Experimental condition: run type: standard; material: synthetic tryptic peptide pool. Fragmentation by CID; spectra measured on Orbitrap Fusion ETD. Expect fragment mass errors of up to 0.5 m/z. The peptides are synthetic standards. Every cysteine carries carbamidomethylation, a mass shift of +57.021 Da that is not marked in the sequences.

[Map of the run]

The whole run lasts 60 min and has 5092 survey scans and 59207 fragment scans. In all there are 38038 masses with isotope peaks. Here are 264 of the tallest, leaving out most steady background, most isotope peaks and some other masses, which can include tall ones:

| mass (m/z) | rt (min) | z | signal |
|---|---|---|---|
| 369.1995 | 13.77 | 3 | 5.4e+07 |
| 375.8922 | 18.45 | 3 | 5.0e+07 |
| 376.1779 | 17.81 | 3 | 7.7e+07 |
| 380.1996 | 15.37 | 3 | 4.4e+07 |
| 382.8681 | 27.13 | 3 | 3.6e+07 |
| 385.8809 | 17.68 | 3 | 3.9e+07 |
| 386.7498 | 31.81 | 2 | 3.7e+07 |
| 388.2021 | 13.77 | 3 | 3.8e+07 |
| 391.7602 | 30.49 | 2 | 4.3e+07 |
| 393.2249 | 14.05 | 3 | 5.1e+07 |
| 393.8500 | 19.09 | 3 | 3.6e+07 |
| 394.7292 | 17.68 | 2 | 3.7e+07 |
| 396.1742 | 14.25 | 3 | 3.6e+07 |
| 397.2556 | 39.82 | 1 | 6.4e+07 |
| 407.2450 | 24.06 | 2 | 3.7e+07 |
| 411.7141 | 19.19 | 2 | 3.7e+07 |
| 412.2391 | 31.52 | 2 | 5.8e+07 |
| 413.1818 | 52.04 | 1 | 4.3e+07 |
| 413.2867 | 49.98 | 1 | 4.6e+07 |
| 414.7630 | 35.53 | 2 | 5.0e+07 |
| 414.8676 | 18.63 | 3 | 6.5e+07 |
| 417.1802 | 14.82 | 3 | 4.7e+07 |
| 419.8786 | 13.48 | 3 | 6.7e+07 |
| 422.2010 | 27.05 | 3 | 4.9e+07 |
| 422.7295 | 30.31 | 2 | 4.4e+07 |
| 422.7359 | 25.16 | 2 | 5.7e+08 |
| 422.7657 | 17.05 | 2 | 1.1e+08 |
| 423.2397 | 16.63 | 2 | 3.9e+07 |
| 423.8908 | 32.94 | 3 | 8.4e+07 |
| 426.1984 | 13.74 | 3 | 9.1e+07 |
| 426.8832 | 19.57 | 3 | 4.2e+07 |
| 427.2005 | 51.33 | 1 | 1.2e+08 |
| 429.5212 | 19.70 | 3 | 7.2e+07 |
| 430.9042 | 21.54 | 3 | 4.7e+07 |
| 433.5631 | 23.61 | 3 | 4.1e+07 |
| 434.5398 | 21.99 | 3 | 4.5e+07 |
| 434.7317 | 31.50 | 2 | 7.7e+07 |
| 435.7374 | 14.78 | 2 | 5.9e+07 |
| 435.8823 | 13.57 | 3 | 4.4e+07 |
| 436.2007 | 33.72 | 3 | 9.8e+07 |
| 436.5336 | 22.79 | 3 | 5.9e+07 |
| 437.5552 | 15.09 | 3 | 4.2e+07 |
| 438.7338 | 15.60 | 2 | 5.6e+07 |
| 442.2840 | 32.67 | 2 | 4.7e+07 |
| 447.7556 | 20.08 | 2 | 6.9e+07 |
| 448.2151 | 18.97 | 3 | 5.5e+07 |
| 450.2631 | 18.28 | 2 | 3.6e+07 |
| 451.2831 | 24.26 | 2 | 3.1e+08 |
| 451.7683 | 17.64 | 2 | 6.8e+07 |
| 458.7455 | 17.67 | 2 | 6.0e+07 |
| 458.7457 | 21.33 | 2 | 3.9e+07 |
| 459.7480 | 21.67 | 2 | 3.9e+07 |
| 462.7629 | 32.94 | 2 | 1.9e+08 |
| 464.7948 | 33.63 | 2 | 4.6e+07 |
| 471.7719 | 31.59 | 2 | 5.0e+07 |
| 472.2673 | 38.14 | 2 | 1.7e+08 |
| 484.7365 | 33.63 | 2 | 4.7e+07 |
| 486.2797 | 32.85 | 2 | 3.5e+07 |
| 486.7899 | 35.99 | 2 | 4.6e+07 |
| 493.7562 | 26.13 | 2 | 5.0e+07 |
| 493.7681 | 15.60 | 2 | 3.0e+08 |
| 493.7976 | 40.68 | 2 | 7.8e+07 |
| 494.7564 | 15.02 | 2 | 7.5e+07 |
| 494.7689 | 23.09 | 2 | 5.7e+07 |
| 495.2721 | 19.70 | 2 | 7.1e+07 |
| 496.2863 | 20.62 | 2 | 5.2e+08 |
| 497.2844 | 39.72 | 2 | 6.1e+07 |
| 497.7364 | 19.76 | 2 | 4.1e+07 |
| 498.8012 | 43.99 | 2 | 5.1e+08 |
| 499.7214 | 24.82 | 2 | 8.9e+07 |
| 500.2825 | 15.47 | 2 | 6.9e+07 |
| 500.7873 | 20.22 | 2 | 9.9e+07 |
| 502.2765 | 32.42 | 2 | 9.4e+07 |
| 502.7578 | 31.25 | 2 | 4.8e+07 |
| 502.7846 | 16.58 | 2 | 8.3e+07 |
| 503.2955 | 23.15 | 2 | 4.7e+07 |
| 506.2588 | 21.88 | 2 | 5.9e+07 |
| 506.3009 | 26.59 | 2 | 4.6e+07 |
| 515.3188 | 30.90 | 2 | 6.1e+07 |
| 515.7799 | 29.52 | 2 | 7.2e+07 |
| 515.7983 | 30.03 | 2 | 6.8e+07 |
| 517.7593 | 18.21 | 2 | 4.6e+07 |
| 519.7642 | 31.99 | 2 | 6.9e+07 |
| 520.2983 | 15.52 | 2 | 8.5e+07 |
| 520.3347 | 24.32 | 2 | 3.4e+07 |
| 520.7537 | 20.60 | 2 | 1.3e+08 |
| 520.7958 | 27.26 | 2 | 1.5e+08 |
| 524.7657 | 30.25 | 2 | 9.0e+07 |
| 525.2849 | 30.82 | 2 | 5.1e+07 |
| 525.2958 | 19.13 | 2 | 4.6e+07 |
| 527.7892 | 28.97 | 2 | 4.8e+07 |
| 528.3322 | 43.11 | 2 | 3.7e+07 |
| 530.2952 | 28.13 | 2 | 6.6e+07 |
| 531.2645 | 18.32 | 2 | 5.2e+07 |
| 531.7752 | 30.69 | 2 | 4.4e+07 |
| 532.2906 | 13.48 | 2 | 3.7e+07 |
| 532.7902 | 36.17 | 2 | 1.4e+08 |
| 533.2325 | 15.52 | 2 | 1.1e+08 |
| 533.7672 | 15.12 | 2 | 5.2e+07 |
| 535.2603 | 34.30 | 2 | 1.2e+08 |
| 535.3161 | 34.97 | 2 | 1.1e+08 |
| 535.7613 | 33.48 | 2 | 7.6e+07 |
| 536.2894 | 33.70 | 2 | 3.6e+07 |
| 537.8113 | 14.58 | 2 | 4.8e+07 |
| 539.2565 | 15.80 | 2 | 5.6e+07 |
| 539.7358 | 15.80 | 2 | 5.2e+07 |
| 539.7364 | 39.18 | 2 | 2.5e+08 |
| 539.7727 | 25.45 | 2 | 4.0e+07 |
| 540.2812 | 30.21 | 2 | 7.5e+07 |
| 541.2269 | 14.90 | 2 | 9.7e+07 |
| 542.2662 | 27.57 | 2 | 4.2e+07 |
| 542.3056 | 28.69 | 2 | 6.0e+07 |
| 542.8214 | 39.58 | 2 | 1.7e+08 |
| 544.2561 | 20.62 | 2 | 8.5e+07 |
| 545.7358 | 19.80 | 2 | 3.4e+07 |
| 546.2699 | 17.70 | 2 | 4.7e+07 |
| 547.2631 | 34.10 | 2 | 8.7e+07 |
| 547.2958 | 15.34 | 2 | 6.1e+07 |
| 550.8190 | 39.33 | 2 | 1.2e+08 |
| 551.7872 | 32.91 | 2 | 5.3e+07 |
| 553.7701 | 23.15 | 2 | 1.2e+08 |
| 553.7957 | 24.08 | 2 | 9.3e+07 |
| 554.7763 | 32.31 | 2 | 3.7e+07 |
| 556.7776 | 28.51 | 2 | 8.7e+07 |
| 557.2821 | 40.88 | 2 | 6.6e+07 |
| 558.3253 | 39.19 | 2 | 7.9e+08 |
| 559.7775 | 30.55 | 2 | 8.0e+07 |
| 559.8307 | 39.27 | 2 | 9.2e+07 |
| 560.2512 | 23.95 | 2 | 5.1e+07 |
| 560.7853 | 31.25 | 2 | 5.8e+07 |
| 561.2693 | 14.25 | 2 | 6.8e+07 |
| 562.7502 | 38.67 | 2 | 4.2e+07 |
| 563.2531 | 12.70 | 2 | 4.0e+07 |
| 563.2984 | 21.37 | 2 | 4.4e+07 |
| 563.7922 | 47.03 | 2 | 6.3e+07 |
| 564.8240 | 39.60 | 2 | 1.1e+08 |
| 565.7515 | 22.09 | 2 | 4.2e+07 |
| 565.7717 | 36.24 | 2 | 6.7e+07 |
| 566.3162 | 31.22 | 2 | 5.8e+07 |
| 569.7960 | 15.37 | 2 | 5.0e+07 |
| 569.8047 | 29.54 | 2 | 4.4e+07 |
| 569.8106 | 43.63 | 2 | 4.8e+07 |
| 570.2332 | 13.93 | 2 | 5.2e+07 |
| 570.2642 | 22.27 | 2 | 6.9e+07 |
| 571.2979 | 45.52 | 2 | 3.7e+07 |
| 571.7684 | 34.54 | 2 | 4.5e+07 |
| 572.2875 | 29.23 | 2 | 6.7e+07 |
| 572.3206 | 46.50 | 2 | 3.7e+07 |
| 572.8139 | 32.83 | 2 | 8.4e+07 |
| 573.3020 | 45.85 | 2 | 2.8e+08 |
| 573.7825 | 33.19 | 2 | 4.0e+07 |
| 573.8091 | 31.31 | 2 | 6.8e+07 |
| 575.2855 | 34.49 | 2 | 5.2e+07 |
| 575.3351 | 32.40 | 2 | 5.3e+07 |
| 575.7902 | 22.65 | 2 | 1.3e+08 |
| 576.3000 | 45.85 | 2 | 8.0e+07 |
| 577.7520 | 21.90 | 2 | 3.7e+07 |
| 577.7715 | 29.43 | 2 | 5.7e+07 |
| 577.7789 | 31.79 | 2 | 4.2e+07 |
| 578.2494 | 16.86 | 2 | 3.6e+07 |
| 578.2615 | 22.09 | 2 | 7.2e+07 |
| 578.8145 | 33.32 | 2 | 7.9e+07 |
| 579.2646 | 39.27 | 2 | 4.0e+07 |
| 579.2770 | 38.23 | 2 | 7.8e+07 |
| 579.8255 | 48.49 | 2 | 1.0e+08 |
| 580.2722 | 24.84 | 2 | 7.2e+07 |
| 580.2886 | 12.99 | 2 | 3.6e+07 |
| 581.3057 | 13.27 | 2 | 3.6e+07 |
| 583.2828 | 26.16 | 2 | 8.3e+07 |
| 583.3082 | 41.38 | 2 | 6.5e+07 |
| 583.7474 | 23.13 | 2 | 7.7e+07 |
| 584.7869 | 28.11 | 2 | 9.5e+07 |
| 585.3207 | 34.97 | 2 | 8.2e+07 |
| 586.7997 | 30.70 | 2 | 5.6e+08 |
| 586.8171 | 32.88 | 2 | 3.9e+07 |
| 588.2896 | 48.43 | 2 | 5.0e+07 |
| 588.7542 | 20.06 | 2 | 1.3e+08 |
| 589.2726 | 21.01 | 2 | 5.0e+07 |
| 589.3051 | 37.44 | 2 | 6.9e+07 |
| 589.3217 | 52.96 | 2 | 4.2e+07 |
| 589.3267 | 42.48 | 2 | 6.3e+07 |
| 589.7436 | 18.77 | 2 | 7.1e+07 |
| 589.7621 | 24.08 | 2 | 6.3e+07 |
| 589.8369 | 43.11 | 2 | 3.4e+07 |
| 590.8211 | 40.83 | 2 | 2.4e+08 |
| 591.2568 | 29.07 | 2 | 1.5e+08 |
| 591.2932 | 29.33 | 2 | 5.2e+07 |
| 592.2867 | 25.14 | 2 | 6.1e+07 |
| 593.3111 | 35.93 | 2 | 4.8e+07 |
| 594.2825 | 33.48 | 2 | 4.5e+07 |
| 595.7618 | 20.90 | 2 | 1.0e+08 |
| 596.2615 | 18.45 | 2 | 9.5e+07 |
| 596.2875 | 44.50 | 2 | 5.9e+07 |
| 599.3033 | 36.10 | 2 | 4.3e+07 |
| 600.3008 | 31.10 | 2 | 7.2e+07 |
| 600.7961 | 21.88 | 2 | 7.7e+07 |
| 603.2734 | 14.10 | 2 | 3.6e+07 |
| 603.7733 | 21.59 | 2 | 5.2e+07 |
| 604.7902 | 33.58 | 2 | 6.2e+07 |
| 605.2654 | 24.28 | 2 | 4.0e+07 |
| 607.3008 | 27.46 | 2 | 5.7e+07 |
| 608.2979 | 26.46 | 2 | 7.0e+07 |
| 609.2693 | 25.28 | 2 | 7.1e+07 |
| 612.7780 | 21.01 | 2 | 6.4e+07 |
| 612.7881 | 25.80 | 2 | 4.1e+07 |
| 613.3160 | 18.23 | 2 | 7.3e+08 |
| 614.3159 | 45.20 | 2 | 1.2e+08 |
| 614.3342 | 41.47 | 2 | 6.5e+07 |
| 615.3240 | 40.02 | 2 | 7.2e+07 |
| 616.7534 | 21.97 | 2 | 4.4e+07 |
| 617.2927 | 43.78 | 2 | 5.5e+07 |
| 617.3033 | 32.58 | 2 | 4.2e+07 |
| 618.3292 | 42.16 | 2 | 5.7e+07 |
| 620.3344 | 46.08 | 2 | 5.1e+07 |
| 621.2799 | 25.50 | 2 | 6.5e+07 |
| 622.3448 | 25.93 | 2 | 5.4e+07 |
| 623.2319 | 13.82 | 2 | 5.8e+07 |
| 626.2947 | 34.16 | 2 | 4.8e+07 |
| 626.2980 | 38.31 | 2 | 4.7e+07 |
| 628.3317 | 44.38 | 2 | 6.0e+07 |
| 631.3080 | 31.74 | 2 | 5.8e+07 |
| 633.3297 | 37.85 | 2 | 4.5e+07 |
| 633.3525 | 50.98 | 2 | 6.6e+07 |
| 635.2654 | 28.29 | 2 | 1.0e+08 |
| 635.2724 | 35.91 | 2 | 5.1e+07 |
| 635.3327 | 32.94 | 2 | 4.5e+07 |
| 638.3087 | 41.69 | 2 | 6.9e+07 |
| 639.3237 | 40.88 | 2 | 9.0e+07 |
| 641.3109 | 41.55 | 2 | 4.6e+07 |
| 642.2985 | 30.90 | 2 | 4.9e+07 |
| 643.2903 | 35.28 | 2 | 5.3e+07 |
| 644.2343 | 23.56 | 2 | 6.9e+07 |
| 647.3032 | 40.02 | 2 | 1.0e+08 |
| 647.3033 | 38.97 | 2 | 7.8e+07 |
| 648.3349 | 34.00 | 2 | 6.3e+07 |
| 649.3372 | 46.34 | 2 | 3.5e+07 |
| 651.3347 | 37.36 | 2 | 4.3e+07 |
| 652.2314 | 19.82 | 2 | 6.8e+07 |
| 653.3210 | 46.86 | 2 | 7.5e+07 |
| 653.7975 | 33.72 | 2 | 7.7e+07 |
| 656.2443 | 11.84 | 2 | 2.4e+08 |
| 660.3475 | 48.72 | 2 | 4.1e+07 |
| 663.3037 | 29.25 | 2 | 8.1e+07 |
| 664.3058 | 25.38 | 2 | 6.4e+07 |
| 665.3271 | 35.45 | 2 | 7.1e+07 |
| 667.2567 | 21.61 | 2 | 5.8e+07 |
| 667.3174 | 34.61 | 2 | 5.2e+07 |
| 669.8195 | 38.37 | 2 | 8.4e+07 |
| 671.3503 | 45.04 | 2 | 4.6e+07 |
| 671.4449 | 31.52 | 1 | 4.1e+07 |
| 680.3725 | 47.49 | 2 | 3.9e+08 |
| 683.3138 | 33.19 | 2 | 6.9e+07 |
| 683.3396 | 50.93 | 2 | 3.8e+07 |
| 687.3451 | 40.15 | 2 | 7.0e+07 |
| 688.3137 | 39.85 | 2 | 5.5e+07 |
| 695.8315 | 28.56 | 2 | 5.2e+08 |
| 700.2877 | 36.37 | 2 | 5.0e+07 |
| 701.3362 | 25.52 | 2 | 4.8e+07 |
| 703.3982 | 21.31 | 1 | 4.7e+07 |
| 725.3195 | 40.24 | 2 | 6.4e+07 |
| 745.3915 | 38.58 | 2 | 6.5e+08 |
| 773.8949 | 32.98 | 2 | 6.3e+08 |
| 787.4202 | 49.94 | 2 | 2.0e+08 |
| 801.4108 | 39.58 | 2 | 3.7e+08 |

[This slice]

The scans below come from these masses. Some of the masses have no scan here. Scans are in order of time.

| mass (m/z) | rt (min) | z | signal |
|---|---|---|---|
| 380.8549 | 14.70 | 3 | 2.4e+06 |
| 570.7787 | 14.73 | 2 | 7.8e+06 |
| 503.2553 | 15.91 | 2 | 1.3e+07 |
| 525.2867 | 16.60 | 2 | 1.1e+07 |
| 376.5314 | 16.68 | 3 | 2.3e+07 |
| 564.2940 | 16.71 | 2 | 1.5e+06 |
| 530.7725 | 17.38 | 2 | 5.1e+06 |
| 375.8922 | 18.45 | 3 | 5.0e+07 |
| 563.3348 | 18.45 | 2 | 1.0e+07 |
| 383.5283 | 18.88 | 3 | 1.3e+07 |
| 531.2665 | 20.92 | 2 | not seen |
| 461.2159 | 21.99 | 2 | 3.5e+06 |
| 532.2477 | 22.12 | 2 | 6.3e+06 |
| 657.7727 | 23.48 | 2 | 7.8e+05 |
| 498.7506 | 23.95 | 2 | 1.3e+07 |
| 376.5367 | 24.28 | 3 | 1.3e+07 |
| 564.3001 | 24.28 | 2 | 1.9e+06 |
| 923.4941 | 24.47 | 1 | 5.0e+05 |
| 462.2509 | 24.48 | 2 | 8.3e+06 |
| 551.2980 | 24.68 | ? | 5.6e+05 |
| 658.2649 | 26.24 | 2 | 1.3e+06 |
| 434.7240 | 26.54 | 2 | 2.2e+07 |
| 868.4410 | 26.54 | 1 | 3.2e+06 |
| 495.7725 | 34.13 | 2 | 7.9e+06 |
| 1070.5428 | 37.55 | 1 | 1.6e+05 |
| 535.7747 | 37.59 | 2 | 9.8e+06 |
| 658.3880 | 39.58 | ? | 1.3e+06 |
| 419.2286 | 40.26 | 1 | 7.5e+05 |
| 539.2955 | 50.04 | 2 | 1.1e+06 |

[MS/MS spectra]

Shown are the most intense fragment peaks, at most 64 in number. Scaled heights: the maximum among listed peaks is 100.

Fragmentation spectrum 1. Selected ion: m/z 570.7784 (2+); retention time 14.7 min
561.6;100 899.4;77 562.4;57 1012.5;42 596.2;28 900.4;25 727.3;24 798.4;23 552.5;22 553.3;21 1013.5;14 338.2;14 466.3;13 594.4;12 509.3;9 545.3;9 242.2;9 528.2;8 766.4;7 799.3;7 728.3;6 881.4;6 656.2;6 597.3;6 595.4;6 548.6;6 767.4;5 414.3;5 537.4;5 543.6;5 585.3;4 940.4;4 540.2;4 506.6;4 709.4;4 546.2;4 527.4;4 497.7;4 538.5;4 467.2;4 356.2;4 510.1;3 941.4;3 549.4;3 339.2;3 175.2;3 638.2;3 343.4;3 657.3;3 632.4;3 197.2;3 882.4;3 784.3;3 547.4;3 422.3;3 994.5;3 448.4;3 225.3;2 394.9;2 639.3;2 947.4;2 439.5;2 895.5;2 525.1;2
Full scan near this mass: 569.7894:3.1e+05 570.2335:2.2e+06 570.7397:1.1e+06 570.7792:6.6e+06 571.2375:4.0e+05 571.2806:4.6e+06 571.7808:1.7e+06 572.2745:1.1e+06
Top hit: KLTAMSSCSR
Chance of being right: 0.99
What each peak is: 175.2 -> y1, 225.3 -> b2-NH3, 242.2 -> b2, 343.4 -> b3, 414.3 -> b4, 422.3 -> y3, 509.3 -> y4, 510.1 -> y4 isotope, 527.4 -> b5-H2O, 528.2 -> b5-NH3, 545.3 -> b5, 546.2 -> b5 isotope, 561.6 -> p-H2O++, 596.2 -> y5, 597.3 -> y5 isotope, 632.4 -> b6, 709.4 -> y6-H2O, 727.3 -> y6, 728.3 -> y6 isotope, 798.4 -> y7, 799.3 -> y7 isotope, 881.4 -> y8-H2O, 899.4 -> y8, 900.4 -> y8 isotope, 994.5 -> y9-H2O, 1012.5 -> y9, 1013.5 -> y9 isotope

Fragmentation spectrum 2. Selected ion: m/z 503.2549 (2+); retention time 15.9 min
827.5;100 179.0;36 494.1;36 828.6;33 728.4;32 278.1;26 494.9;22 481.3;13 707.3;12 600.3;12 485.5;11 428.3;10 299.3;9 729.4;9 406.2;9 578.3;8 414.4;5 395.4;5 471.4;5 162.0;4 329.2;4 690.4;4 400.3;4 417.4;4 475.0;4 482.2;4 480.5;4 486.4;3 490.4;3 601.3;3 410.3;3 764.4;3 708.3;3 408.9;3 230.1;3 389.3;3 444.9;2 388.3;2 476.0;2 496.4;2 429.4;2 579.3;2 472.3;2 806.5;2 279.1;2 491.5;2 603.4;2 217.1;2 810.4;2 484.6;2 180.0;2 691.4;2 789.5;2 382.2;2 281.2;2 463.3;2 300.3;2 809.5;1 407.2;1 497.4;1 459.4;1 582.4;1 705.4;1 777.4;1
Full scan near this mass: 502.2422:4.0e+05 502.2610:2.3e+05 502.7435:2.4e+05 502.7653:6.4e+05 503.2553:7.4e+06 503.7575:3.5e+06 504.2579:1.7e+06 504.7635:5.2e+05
Top hit: KAVEATQVC
Chance of being right: 0.99
What each peak is: 162.0 -> y1-NH3, 179.0 -> y1, 278.1 -> y2, 299.3 -> b3, 400.3 -> a4, 406.2 -> y3, 407.2 -> y3 isotope, 410.3 -> b4-H2O, 428.3 -> b4, 429.4 -> b4 isotope, 481.3 -> b5-H2O, 494.1 -> p-H2O++, 578.3 -> y5, 579.3 -> y5 isotope, 600.3 -> b6, 601.3 -> b6 isotope, 707.3 -> y6, 708.3 -> y6 isotope, 728.4 -> b7, 729.4 -> b7 isotope, 806.5 -> y7, 827.5 -> b8, 828.6 -> b8 isotope

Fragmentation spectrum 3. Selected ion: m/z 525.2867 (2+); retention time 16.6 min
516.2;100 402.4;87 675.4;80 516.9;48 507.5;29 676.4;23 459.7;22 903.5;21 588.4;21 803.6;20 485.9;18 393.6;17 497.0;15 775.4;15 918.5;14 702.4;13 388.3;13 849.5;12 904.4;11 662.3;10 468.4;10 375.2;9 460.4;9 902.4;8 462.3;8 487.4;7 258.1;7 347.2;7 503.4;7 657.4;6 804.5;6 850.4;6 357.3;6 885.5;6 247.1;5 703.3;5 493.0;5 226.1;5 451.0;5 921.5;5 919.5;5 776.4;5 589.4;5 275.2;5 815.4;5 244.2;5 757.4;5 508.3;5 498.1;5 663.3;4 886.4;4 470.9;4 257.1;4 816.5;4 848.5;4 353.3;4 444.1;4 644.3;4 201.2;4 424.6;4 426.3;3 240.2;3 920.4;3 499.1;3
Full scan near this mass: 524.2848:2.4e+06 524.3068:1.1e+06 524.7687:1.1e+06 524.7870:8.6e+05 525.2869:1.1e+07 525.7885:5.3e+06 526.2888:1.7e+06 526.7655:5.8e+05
Top hit: MDKSTVLQK
Chance of being right: 0.99
What each peak is: 244.2 -> y4++, 247.1 -> b2, 257.1 -> y2-H2O, 275.2 -> y2, 347.2 -> a3, 357.3 -> b3-H2O, 375.2 -> b3, 388.3 -> y3, 402.4 -> y7++, 444.1 -> b4-H2O, 459.7 -> y8++, 462.3 -> b4, 487.4 -> y4, 516.2 -> p-H2O++, 588.4 -> y5, 589.4 -> y5 isotope, 644.3 -> b6-H2O, 657.4 -> y6-H2O, 662.3 -> b6, 663.3 -> b6 isotope, 675.4 -> y6, 676.4 -> y6 isotope, 757.4 -> b7-H2O, 775.4 -> b7, 776.4 -> b7 isotope, 803.6 -> y7, 804.5 -> y7 isotope, 885.5 -> b8-H2O, 903.5 -> b8, 904.4 -> b8 isotope, 918.5 -> y8, 919.5 -> y8 isotope

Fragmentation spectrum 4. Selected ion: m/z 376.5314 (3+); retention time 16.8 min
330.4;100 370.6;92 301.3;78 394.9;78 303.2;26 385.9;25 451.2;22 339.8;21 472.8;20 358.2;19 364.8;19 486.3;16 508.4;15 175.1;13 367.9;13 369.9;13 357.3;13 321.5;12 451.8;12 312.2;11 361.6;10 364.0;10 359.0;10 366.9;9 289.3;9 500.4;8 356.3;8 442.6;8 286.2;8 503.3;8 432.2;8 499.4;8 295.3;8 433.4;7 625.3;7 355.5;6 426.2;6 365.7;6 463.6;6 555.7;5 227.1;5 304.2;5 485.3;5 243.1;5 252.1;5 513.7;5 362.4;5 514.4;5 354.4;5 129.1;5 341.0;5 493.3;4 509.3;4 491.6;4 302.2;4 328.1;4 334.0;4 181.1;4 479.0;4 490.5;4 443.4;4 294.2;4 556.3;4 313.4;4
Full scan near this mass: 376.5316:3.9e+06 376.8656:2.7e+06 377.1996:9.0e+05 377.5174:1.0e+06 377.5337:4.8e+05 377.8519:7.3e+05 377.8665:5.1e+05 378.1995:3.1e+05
Top hit: (-17.03)-QDLERAEKR
Chance of being right: 0.99
What each peak is: 175.1 -> y1, 227.1 -> b2, 252.1 -> y4++, 286.2 -> y2-NH3, 301.3 -> y7+++, 303.2 -> y2, 312.2 -> a3, 330.4 -> y5++, 339.8 -> b6-H2O++ or y8+++, 370.6 -> p-H2O+++, 394.9 -> y6++, 432.2 -> y3, 451.2 -> y7++ or b4-H2O, 503.3 -> y4, 625.3 -> b5

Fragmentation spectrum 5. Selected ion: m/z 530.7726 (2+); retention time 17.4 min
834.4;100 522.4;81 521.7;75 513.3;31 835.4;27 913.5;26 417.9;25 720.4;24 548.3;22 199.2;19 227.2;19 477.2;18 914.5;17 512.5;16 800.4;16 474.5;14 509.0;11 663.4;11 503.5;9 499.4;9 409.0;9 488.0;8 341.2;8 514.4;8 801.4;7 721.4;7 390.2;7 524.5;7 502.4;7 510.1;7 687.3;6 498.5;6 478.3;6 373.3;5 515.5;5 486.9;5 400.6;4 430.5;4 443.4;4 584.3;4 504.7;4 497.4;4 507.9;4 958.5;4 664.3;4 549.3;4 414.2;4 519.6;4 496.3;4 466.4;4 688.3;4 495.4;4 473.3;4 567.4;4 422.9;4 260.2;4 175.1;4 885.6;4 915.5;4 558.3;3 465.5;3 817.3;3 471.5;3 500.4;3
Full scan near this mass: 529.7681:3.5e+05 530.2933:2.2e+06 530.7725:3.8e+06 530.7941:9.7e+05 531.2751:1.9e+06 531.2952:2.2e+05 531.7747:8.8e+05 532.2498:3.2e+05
Top hit: LLNGDASTNR
Chance of being right: 0.99
What each peak is: 175.1 -> y1, 199.2 -> a2, 227.2 -> b2, 341.2 -> b3, 390.2 -> y3, 409.0 -> y8-H2O++, 417.9 -> y8++, 474.5 -> y9++, 477.2 -> y4, 478.3 -> y4 isotope, 496.3 -> b5-NH3, 513.3 -> b5, 514.4 -> b5 isotope, 521.7 -> p-H2O++, 548.3 -> y5, 549.3 -> y5 isotope, 567.4 -> b6-NH3, 584.3 -> b6, 663.4 -> y6, 664.3 -> y6 isotope, 720.4 -> y7, 721.4 -> y7 isotope, 817.3 -> y8-NH3, 834.4 -> y8, 835.4 -> y8 isotope

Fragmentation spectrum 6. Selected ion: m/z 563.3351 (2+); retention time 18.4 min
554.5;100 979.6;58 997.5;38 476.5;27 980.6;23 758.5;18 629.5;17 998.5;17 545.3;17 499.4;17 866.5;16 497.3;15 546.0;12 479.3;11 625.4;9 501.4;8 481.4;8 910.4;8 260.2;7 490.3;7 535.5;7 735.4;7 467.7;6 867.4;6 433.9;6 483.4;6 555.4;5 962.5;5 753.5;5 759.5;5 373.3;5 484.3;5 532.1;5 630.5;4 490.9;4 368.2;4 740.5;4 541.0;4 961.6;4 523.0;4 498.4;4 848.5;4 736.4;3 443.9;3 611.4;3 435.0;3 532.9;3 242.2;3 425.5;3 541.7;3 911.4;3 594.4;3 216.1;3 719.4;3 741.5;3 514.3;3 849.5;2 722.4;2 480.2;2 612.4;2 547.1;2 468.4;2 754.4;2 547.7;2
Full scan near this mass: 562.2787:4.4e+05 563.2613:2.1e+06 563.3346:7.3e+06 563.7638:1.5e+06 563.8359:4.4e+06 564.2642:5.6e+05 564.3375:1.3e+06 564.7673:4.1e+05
Top hit: (-17.03)-QGAKEKQLLK
Chance of being right: 0.99
What each peak is: 260.2 -> y2, 368.2 -> b4, 373.3 -> y3, 479.3 -> b5-H2O, 483.4 -> y4-H2O, 497.3 -> b5, 498.4 -> b5 isotope, 501.4 -> y4, 554.5 -> p-H2O++, 625.4 -> b6, 629.5 -> y5, 630.5 -> y5 isotope, 735.4 -> b7-H2O, 740.5 -> y6-H2O, 753.5 -> b7, 754.4 -> b7 isotope, 758.5 -> y6, 759.5 -> y6 isotope, 848.5 -> b8-H2O, 866.5 -> b8, 867.4 -> b8 isotope, 961.6 -> b9-H2O, 962.5 -> b9-NH3, 979.6 -> b9, 980.6 -> b9 isotope

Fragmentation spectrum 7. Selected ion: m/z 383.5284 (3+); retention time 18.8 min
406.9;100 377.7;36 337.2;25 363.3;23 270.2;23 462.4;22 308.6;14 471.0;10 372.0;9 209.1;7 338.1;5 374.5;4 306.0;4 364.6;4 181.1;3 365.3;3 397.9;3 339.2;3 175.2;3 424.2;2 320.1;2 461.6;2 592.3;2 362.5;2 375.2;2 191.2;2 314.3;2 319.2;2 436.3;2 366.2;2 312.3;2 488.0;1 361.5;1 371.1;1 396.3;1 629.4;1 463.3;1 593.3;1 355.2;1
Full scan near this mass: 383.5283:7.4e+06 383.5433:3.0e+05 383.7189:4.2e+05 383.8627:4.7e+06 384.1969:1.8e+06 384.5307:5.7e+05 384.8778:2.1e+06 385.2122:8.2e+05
Top hit: (-17.03)-QPQSWRAHR
Chance of being right: 0.99
What each peak is: 175.2 -> y1, 181.1 -> a2, 209.1 -> b2, 270.2 -> y4++, 308.6 -> y7-H2O+++ or y7-NH3+++, 337.2 -> b3, 363.3 -> y5++, 377.7 -> p-H2O+++, 406.9 -> y6++, 424.2 -> b4, 471.0 -> y7++, 592.3 -> b5-H2O, 593.3 -> b5-H2O isotope

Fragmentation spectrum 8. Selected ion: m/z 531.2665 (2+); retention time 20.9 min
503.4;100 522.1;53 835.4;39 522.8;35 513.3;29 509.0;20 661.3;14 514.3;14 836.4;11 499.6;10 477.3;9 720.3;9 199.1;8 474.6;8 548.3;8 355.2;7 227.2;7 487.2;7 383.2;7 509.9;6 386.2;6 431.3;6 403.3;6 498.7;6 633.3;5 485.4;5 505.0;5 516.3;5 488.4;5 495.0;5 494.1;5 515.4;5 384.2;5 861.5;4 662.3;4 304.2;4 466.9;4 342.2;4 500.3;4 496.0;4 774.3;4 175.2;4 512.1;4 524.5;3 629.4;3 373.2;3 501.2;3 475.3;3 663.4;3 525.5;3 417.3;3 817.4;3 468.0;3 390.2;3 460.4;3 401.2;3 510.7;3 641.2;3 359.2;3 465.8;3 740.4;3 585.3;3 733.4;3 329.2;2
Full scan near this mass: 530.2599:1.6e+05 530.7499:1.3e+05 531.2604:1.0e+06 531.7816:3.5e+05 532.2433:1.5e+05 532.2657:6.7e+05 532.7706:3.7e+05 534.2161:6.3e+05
Compared with scan 5, this peptide measures about 0.99 Da heavier. Shared peaks include that scan's b2, y1, y3, y4, y5 and y7.
Top hit: LLN(+0.98)GDASTNR
Chance of being right: 0.99
What each peak is: 175.2 -> y1, 199.1 -> a2, 227.2 -> b2, 342.2 -> b3, 373.2 -> y3-NH3, 390.2 -> y3, 477.3 -> y4, 522.1 -> p-H2O++, 548.3 -> y5, 585.3 -> b6, 720.3 -> y7, 817.4 -> y8-H2O, 835.4 -> y8, 836.4 -> y8 isotope

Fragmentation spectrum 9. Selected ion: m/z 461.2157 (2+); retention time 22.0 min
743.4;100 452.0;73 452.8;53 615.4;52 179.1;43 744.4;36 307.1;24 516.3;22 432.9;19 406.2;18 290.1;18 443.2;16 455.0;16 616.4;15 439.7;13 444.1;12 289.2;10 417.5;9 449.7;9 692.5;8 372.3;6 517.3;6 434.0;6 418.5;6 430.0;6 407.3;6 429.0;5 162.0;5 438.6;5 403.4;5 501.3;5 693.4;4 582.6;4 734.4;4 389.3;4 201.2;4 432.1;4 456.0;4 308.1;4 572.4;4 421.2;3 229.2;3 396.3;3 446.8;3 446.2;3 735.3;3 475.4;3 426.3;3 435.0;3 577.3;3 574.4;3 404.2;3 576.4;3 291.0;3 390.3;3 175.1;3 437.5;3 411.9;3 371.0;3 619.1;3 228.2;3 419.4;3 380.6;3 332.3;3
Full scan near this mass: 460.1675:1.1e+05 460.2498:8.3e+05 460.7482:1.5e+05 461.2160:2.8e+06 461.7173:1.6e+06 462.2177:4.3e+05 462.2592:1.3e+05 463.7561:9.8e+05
Top hit: KGSGWVQC
Chance of being right: 0.45
What each peak is: 179.1 -> y1, 289.2 -> y2-H2O, 290.1 -> y2-NH3, 307.1 -> y2, 406.2 -> y3, 407.3 -> y3 isotope, 452.0 -> p-H2O++, 516.3 -> b5, 517.3 -> b5 isotope, 615.4 -> b6, 616.4 -> b6 isotope, 743.4 -> b7, 744.4 -> b7 isotope

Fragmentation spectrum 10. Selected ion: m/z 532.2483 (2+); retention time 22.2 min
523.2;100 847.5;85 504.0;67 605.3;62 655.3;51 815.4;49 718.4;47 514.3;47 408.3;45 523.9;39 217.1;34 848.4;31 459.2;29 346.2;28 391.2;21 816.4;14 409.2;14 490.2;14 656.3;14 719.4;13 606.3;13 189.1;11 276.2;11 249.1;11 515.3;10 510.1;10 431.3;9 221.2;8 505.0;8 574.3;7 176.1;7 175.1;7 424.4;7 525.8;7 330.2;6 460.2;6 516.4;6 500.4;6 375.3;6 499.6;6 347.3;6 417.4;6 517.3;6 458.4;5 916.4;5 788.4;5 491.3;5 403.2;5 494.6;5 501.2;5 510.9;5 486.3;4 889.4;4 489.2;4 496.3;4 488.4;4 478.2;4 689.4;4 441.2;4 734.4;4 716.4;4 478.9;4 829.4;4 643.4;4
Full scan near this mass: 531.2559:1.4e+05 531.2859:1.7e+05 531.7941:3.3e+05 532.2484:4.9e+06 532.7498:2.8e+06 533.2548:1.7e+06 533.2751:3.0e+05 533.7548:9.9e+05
Top hit: SEEIDDVTR
Chance of being right: 0.99
What each peak is: 175.1 -> y1, 189.1 -> a2, 217.1 -> b2, 276.2 -> y2, 346.2 -> b3, 375.3 -> y3, 431.3 -> a4, 441.2 -> b4-H2O, 459.2 -> b4, 460.2 -> b4 isotope, 490.2 -> y4, 491.3 -> y4 isotope, 523.2 -> p-H2O++, 574.3 -> b5, 605.3 -> y5, 606.3 -> y5 isotope, 689.4 -> b6, 718.4 -> y6, 719.4 -> y6 isotope, 788.4 -> b7, 829.4 -> y7-H2O, 847.5 -> y7, 848.4 -> y7 isotope, 889.4 -> b8

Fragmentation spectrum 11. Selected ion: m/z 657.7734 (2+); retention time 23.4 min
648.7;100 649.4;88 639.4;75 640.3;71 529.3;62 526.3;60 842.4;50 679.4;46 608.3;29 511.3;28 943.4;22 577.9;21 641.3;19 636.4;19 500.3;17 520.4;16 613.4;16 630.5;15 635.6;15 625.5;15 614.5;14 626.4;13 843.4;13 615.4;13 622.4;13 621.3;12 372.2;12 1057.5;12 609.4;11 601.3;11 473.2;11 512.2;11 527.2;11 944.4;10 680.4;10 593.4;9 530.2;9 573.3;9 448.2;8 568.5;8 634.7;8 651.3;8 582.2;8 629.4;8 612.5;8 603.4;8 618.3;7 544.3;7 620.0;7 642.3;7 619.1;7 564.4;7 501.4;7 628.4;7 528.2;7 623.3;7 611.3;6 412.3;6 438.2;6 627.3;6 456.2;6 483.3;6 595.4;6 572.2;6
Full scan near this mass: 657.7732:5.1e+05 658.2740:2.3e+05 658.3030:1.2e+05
Top hit: CPNTYACCLR
Chance of being right: 0.99
What each peak is: 372.2 -> b3, 448.2 -> y3, 456.2 -> b4-NH3, 473.2 -> b4, 529.3 -> y8++, 577.9 -> y9++, 608.3 -> y4, 609.4 -> y4 isotope, 618.3 -> b5-H2O, 648.7 -> p-H2O++, 679.4 -> y5, 680.4 -> y5 isotope, 842.4 -> y6, 843.4 -> y6 isotope, 943.4 -> y7, 944.4 -> y7 isotope, 1057.5 -> y8

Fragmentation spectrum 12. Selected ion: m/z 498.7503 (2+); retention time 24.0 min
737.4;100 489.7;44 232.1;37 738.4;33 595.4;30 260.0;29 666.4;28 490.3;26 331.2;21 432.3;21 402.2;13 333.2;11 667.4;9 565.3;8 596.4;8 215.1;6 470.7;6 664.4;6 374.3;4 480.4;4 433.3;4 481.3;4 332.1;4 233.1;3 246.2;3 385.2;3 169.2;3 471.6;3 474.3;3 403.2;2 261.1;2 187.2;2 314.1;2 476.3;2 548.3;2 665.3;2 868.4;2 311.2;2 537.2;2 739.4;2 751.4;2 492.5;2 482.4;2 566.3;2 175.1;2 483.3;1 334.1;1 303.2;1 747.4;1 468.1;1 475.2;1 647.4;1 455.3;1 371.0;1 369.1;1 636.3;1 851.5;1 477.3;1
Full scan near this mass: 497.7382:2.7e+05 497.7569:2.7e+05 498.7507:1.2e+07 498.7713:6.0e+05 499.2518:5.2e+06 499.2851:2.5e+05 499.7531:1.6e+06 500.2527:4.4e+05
Top hit: CGLTFSVGR
Chance of being right: 0.95
What each peak is: 215.1 -> y2-NH3, 232.1 -> y2, 331.2 -> b3 or y3, 432.3 -> b4, 433.3 -> b4 isotope, 489.7 -> p-H2O++, 548.3 -> y5-NH3, 565.3 -> y5, 566.3 -> y5 isotope, 666.4 -> y6, 667.4 -> y6 isotope, 737.4 -> a7

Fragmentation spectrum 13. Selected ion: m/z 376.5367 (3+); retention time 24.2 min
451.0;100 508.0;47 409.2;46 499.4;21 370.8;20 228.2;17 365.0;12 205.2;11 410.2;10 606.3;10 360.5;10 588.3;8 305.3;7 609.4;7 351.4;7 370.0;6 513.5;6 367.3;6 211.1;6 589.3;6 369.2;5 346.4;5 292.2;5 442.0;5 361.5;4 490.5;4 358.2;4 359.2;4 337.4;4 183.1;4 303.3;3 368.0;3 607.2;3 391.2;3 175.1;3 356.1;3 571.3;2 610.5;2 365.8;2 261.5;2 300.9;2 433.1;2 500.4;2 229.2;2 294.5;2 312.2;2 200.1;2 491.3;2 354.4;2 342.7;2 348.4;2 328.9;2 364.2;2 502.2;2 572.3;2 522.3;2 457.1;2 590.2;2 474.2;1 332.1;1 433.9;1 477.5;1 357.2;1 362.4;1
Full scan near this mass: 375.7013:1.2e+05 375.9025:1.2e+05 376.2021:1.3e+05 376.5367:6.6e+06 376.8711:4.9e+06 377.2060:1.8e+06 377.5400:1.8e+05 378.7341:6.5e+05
Top hit: LNYQSLPHR
Chance of being right: 0.99
What each peak is: 175.1 -> y1, 205.2 -> y3++, 228.2 -> b2, 305.3 -> y5++, 360.5 -> b6++ or y6-H2O++, 370.8 -> p-H2O+++, 409.2 -> y3, 410.2 -> y3 isotope, 451.0 -> y7++, 508.0 -> y8++, 606.3 -> b5, 607.2 -> b5 isotope, 609.4 -> y5, 610.5 -> y5 isotope

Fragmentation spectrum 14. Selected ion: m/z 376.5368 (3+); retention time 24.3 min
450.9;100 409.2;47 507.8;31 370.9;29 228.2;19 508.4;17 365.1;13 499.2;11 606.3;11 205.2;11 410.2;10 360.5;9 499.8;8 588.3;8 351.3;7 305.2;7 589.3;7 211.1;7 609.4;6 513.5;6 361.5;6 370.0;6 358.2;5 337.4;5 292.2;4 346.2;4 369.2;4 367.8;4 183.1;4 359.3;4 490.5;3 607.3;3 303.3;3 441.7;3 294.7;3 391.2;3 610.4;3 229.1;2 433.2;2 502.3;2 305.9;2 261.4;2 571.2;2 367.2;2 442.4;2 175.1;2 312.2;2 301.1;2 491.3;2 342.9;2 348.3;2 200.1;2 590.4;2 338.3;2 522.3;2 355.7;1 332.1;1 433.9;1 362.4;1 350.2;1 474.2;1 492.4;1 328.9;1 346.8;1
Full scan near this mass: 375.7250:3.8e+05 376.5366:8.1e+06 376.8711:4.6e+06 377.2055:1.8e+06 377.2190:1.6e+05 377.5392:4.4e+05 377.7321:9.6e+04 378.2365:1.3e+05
The same precursor as scan 13 and at about the same time. The peaks in common include scan 13's b2, b5, y3, y3++, y5, y7++ and y8++.
Top hit: LNYQSLPHR
Chance of being right: 0.99
What each peak is: 205.2 -> y3++, 228.2 -> b2, 312.2 -> y2, 360.5 -> b6++ or y6-H2O++, 370.9 -> p-H2O+++, 409.2 -> y3, 410.2 -> y3 isotope, 450.9 -> y7++, 499.2 -> y8-NH3++ or y8-H2O++, 507.8 -> y8++, 606.3 -> b5, 607.3 -> b5 isotope, 609.4 -> y5, 610.4 -> y5 isotope

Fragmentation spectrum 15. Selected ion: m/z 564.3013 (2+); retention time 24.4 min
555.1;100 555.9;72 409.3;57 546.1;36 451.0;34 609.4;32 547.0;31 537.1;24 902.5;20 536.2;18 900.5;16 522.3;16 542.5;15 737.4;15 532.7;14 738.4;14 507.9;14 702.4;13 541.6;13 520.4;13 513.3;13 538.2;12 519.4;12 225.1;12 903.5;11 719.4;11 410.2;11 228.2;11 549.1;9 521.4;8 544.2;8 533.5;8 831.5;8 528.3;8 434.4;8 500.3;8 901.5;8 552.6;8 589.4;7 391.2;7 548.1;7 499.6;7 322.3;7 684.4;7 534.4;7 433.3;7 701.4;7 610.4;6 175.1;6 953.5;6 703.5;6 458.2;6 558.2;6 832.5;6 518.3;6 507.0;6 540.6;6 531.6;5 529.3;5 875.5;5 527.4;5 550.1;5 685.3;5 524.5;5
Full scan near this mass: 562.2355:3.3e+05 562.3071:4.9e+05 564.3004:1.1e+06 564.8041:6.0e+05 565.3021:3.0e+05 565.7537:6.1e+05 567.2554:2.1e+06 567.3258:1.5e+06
The same neutral mass as scan 13, in a different charge state and at about the same time. Shared peaks include scan 13's b2, y1, y3, y5, y7++ and y8++.
Top hit: LNYQSLPHR
Chance of being right: 0.99
What each peak is: 175.1 -> y1, 228.2 -> b2, 409.3 -> y3, 410.2 -> y3 isotope, 451.0 -> y7++, 507.9 -> y8++, 519.4 -> b4, 522.3 -> y4, 555.1 -> p-H2O++, 589.4 -> b5-NH3, 609.4 -> y5, 610.4 -> y5 isotope, 701.4 -> b6-H2O, 702.4 -> b6-NH3, 703.5 -> b6-NH3 isotope, 719.4 -> b6, 737.4 -> y6, 900.5 -> y7, 901.5 -> y7 isotope, 953.5 -> b8

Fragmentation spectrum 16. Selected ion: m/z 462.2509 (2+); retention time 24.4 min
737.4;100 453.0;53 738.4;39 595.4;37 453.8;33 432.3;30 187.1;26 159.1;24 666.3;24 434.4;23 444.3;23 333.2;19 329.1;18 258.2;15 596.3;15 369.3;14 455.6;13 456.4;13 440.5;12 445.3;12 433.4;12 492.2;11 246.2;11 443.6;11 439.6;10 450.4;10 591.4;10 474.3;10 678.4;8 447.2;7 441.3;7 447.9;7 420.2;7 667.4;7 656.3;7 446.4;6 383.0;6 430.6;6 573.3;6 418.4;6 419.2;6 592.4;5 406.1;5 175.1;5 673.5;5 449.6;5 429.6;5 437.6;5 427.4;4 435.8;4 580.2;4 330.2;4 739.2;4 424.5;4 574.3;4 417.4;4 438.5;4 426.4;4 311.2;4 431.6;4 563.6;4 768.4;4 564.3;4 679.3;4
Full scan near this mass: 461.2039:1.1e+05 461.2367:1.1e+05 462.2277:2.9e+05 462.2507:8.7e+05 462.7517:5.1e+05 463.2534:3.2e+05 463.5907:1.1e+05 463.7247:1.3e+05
Top hit: SVAAYVSAR
Chance of being right: 0.99
What each peak is: 159.1 -> a2, 175.1 -> y1, 187.1 -> b2, 246.2 -> y2, 258.2 -> b3, 311.2 -> b4-H2O, 329.1 -> b4, 333.2 -> y3, 369.3 -> y7++, 432.3 -> y4, 433.4 -> y4 isotope, 453.0 -> p-H2O++, 474.3 -> b5-H2O, 492.2 -> b5, 573.3 -> b6-H2O, 591.4 -> b6, 595.4 -> y5, 596.3 -> y5 isotope, 666.3 -> y6, 667.4 -> y6 isotope, 678.4 -> b7, 679.3 -> b7 isotope, 737.4 -> y7, 738.4 -> y7 isotope

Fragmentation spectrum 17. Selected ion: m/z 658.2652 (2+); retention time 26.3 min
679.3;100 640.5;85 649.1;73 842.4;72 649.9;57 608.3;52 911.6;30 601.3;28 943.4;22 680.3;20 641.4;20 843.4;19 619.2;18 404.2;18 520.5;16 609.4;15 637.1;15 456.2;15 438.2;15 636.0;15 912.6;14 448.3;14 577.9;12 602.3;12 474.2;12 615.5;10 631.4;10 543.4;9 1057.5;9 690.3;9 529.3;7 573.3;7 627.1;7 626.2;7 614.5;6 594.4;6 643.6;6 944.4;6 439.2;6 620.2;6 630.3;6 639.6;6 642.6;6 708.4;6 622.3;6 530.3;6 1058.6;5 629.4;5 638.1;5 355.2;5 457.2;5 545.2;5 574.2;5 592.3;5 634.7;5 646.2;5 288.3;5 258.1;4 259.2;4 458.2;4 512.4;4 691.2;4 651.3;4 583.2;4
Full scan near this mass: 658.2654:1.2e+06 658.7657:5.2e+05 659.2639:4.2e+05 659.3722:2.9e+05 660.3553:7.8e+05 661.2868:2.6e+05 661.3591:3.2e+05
Relative to scan 11, this peptide measures about 0.98 Da heavier. The peaks in common include that scan's y3, y4, y5, y6 and y7.
Top hit: CPN(+0.98)TYACCLR
Chance of being right: 0.85
What each peak is: 258.1 -> b2, 288.3 -> y2, 355.2 -> b3-H2O, 448.3 -> y3, 456.2 -> b4-H2O, 474.2 -> b4, 608.3 -> y4, 609.4 -> y4 isotope, 619.2 -> b5-H2O, 637.1 -> b5, 638.1 -> b5 isotope, 649.1 -> p-H2O++, 679.3 -> y5, 680.3 -> y5 isotope, 690.3 -> b6-H2O, 708.4 -> b6, 842.4 -> y6, 843.4 -> y6 isotope, 943.4 -> y7, 944.4 -> y7 isotope

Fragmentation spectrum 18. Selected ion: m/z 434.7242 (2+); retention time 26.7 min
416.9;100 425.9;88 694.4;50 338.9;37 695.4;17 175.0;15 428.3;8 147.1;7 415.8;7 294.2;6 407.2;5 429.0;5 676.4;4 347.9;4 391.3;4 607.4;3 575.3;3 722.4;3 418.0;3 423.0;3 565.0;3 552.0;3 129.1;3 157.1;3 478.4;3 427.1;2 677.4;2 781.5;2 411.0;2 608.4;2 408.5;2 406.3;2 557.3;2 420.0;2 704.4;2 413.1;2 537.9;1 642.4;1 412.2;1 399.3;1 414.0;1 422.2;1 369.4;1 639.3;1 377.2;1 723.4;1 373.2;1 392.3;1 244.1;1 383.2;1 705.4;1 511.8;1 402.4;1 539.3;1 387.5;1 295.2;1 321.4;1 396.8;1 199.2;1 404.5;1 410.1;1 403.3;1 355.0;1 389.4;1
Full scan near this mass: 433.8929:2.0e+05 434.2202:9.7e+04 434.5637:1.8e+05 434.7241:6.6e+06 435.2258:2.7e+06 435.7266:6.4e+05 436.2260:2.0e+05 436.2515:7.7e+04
Top hit: SSSEALFK
Chance of being right: 0.99
What each peak is: 129.1 -> y1-H2O, 157.1 -> b2-H2O, 175.0 -> b2, 294.2 -> y2, 338.9 -> y6-H2O++, 347.9 -> y6++, 407.2 -> y3, 425.9 -> p-H2O++, 478.4 -> y4, 575.3 -> b6, 607.4 -> y5, 676.4 -> y6-H2O, 694.4 -> y6, 695.4 -> y6 isotope, 722.4 -> b7, 723.4 -> b7 isotope, 781.5 -> y7

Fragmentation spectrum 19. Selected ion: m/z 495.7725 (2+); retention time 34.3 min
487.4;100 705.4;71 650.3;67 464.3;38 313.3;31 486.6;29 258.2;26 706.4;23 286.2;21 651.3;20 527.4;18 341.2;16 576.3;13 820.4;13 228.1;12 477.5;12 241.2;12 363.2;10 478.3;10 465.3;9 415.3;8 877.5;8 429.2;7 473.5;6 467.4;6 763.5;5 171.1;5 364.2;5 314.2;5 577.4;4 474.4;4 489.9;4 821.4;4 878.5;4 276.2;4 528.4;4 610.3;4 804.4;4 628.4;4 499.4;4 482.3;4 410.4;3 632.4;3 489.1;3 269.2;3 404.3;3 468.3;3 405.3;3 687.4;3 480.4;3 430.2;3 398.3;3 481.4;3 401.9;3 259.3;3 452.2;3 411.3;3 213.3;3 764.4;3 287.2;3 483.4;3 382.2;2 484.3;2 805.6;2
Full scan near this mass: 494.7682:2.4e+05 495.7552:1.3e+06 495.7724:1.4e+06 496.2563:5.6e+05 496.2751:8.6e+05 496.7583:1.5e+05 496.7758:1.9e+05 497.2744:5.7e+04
Top hit: LGGLWTSTR
Chance of being right: 0.99
What each peak is: 171.1 -> b2, 228.1 -> b3, 258.2 -> y2-H2O, 276.2 -> y2, 341.2 -> b4, 363.2 -> y3, 464.3 -> y4, 465.3 -> y4 isotope, 486.6 -> p-H2O++, 499.4 -> a5, 527.4 -> b5, 528.4 -> b5 isotope, 610.3 -> b6-H2O, 628.4 -> b6, 632.4 -> y5-H2O, 650.3 -> y5, 651.3 -> y5 isotope, 687.4 -> a7, 763.5 -> y6, 764.4 -> y6 isotope, 820.4 -> y7, 821.4 -> y7 isotope, 877.5 -> y8, 878.5 -> y8 isotope

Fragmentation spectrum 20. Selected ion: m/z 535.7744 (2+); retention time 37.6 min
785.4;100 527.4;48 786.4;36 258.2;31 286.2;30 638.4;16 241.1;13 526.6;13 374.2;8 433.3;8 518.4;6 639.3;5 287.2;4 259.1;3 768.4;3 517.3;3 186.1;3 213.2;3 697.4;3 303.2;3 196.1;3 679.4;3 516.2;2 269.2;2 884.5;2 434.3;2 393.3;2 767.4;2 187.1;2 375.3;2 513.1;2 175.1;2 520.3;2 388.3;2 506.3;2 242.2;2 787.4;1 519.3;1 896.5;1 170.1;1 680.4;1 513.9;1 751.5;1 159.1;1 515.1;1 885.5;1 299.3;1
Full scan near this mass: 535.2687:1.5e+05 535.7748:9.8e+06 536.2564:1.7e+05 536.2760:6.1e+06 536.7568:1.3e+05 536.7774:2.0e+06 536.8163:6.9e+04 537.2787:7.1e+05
Top hit: WVFTYAQR
Chance of being right: 0.99
What each peak is: 175.1 -> y1, 258.2 -> a2, 286.2 -> b2, 303.2 -> y2, 374.2 -> y3, 375.3 -> y3 isotope, 393.3 -> y6++, 433.3 -> b3, 434.3 -> b3 isotope, 516.2 -> b4-H2O, 517.3 -> b4-NH3, 526.6 -> p-H2O++, 638.4 -> y5, 639.3 -> y5 isotope, 679.4 -> b5-H2O, 680.4 -> b5-H2O isotope, 697.4 -> b5, 785.4 -> y6, 786.4 -> y6 isotope, 884.5 -> y7, 885.5 -> y7 isotope, 896.5 -> b7

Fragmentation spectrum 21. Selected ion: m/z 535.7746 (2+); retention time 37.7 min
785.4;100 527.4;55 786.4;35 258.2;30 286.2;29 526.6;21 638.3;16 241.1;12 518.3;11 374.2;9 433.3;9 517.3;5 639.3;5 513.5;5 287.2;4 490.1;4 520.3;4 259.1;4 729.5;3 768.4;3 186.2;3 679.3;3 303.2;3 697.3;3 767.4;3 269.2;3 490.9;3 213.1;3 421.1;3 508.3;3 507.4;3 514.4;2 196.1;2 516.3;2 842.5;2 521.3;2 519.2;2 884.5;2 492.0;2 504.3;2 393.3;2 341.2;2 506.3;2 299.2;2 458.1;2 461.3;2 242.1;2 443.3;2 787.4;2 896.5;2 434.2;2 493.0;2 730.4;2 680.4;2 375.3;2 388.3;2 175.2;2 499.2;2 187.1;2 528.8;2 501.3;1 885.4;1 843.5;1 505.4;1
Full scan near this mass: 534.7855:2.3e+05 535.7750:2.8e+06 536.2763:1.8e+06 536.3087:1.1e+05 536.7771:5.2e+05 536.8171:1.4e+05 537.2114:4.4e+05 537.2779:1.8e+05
The same precursor as scan 20 and at about the same time. Recurring here: that scan's b3, b5, y2, y3, y5, y6, y6++ and y7.
Top hit: WVFTYAQR
Chance of being right: 0.99
What each peak is: 258.2 -> a2, 286.2 -> b2, 303.2 -> y2, 374.2 -> y3, 375.3 -> y3 isotope, 393.3 -> y6++, 433.3 -> b3, 434.2 -> b3 isotope, 506.3 -> a4, 516.3 -> b4-H2O, 520.3 -> y4-NH3, 526.6 -> p-H2O++, 638.3 -> y5, 639.3 -> y5 isotope, 679.3 -> b5-H2O, 680.4 -> b5-H2O isotope, 697.3 -> b5, 767.4 -> y6-H2O, 785.4 -> y6, 786.4 -> y6 isotope, 884.5 -> y7, 885.4 -> y7 isotope

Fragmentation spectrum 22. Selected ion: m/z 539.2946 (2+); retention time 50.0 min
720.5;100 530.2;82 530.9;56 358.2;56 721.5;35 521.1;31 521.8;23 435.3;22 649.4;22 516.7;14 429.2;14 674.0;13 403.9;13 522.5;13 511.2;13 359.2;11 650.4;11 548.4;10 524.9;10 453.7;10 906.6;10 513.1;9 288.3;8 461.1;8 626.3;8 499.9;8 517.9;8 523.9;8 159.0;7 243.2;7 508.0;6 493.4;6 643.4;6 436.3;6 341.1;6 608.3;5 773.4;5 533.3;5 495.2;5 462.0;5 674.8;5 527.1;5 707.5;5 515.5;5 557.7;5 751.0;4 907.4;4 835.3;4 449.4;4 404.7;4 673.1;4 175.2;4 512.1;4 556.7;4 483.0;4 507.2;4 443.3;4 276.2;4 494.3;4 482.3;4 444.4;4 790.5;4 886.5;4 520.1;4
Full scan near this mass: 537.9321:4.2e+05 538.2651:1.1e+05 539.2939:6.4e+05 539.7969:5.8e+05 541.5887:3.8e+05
Top hit: NGWATLFLR
Chance of being right: 0.99
What each peak is: 159.0 -> immonium W, 175.2 -> y1, 288.3 -> y2, 341.1 -> b3-NH3, 358.2 -> b3, 359.2 -> b3 isotope, 429.2 -> b4, 435.3 -> y3, 436.3 -> y3 isotope, 453.7 -> y7++, 482.3 -> y8++, 513.1 -> b5-NH3, 548.4 -> y4, 626.3 -> b6-NH3, 643.4 -> b6, 649.4 -> y5, 650.4 -> y5 isotope, 720.5 -> y6, 721.5 -> y6 isotope, 773.4 -> b7-NH3, 790.5 -> b7, 886.5 -> b8-NH3, 906.6 -> y7, 907.4 -> y7 isotope

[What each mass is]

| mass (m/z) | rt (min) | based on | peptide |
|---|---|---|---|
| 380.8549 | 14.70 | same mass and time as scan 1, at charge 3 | KLTAMSSCSR |
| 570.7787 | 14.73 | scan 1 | KLTAMSSCSR |
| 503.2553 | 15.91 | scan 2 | KAVEATQVC |
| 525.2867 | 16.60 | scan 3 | MDKSTVLQK |
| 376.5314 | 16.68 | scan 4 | (-17.03)-QDLERAEKR |
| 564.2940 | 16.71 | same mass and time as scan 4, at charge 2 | (-17.03)-QDLERAEKR |
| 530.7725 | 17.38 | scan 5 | LLNGDASTNR |
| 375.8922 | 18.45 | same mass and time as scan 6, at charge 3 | (-17.03)-QGAKEKQLLK |
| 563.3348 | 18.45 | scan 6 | (-17.03)-QGAKEKQLLK |
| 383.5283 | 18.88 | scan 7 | (-17.03)-QPQSWRAHR |
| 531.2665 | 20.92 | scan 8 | LLN(+0.98)GDASTNR |
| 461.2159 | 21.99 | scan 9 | KGSGWVQC (only a guess) |
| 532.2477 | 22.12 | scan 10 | SEEIDDVTR |
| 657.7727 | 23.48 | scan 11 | CPNTYACCLR |
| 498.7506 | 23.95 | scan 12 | CGLTFSVGR |
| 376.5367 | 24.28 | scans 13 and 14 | LNYQSLPHR |
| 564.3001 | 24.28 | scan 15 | LNYQSLPHR |
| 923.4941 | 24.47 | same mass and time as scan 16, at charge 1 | SVAAYVSAR |
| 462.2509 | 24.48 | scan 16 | SVAAYVSAR |
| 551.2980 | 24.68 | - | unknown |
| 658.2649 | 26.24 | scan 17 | CPN(+0.98)TYACCLR |
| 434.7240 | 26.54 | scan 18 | SSSEALFK |
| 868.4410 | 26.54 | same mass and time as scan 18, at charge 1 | SSSEALFK |
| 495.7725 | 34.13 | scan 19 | LGGLWTSTR |
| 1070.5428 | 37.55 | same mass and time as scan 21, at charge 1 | WVFTYAQR |
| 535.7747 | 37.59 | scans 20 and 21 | WVFTYAQR |
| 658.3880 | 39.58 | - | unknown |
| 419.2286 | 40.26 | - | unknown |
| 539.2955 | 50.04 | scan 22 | NGWATLFLR |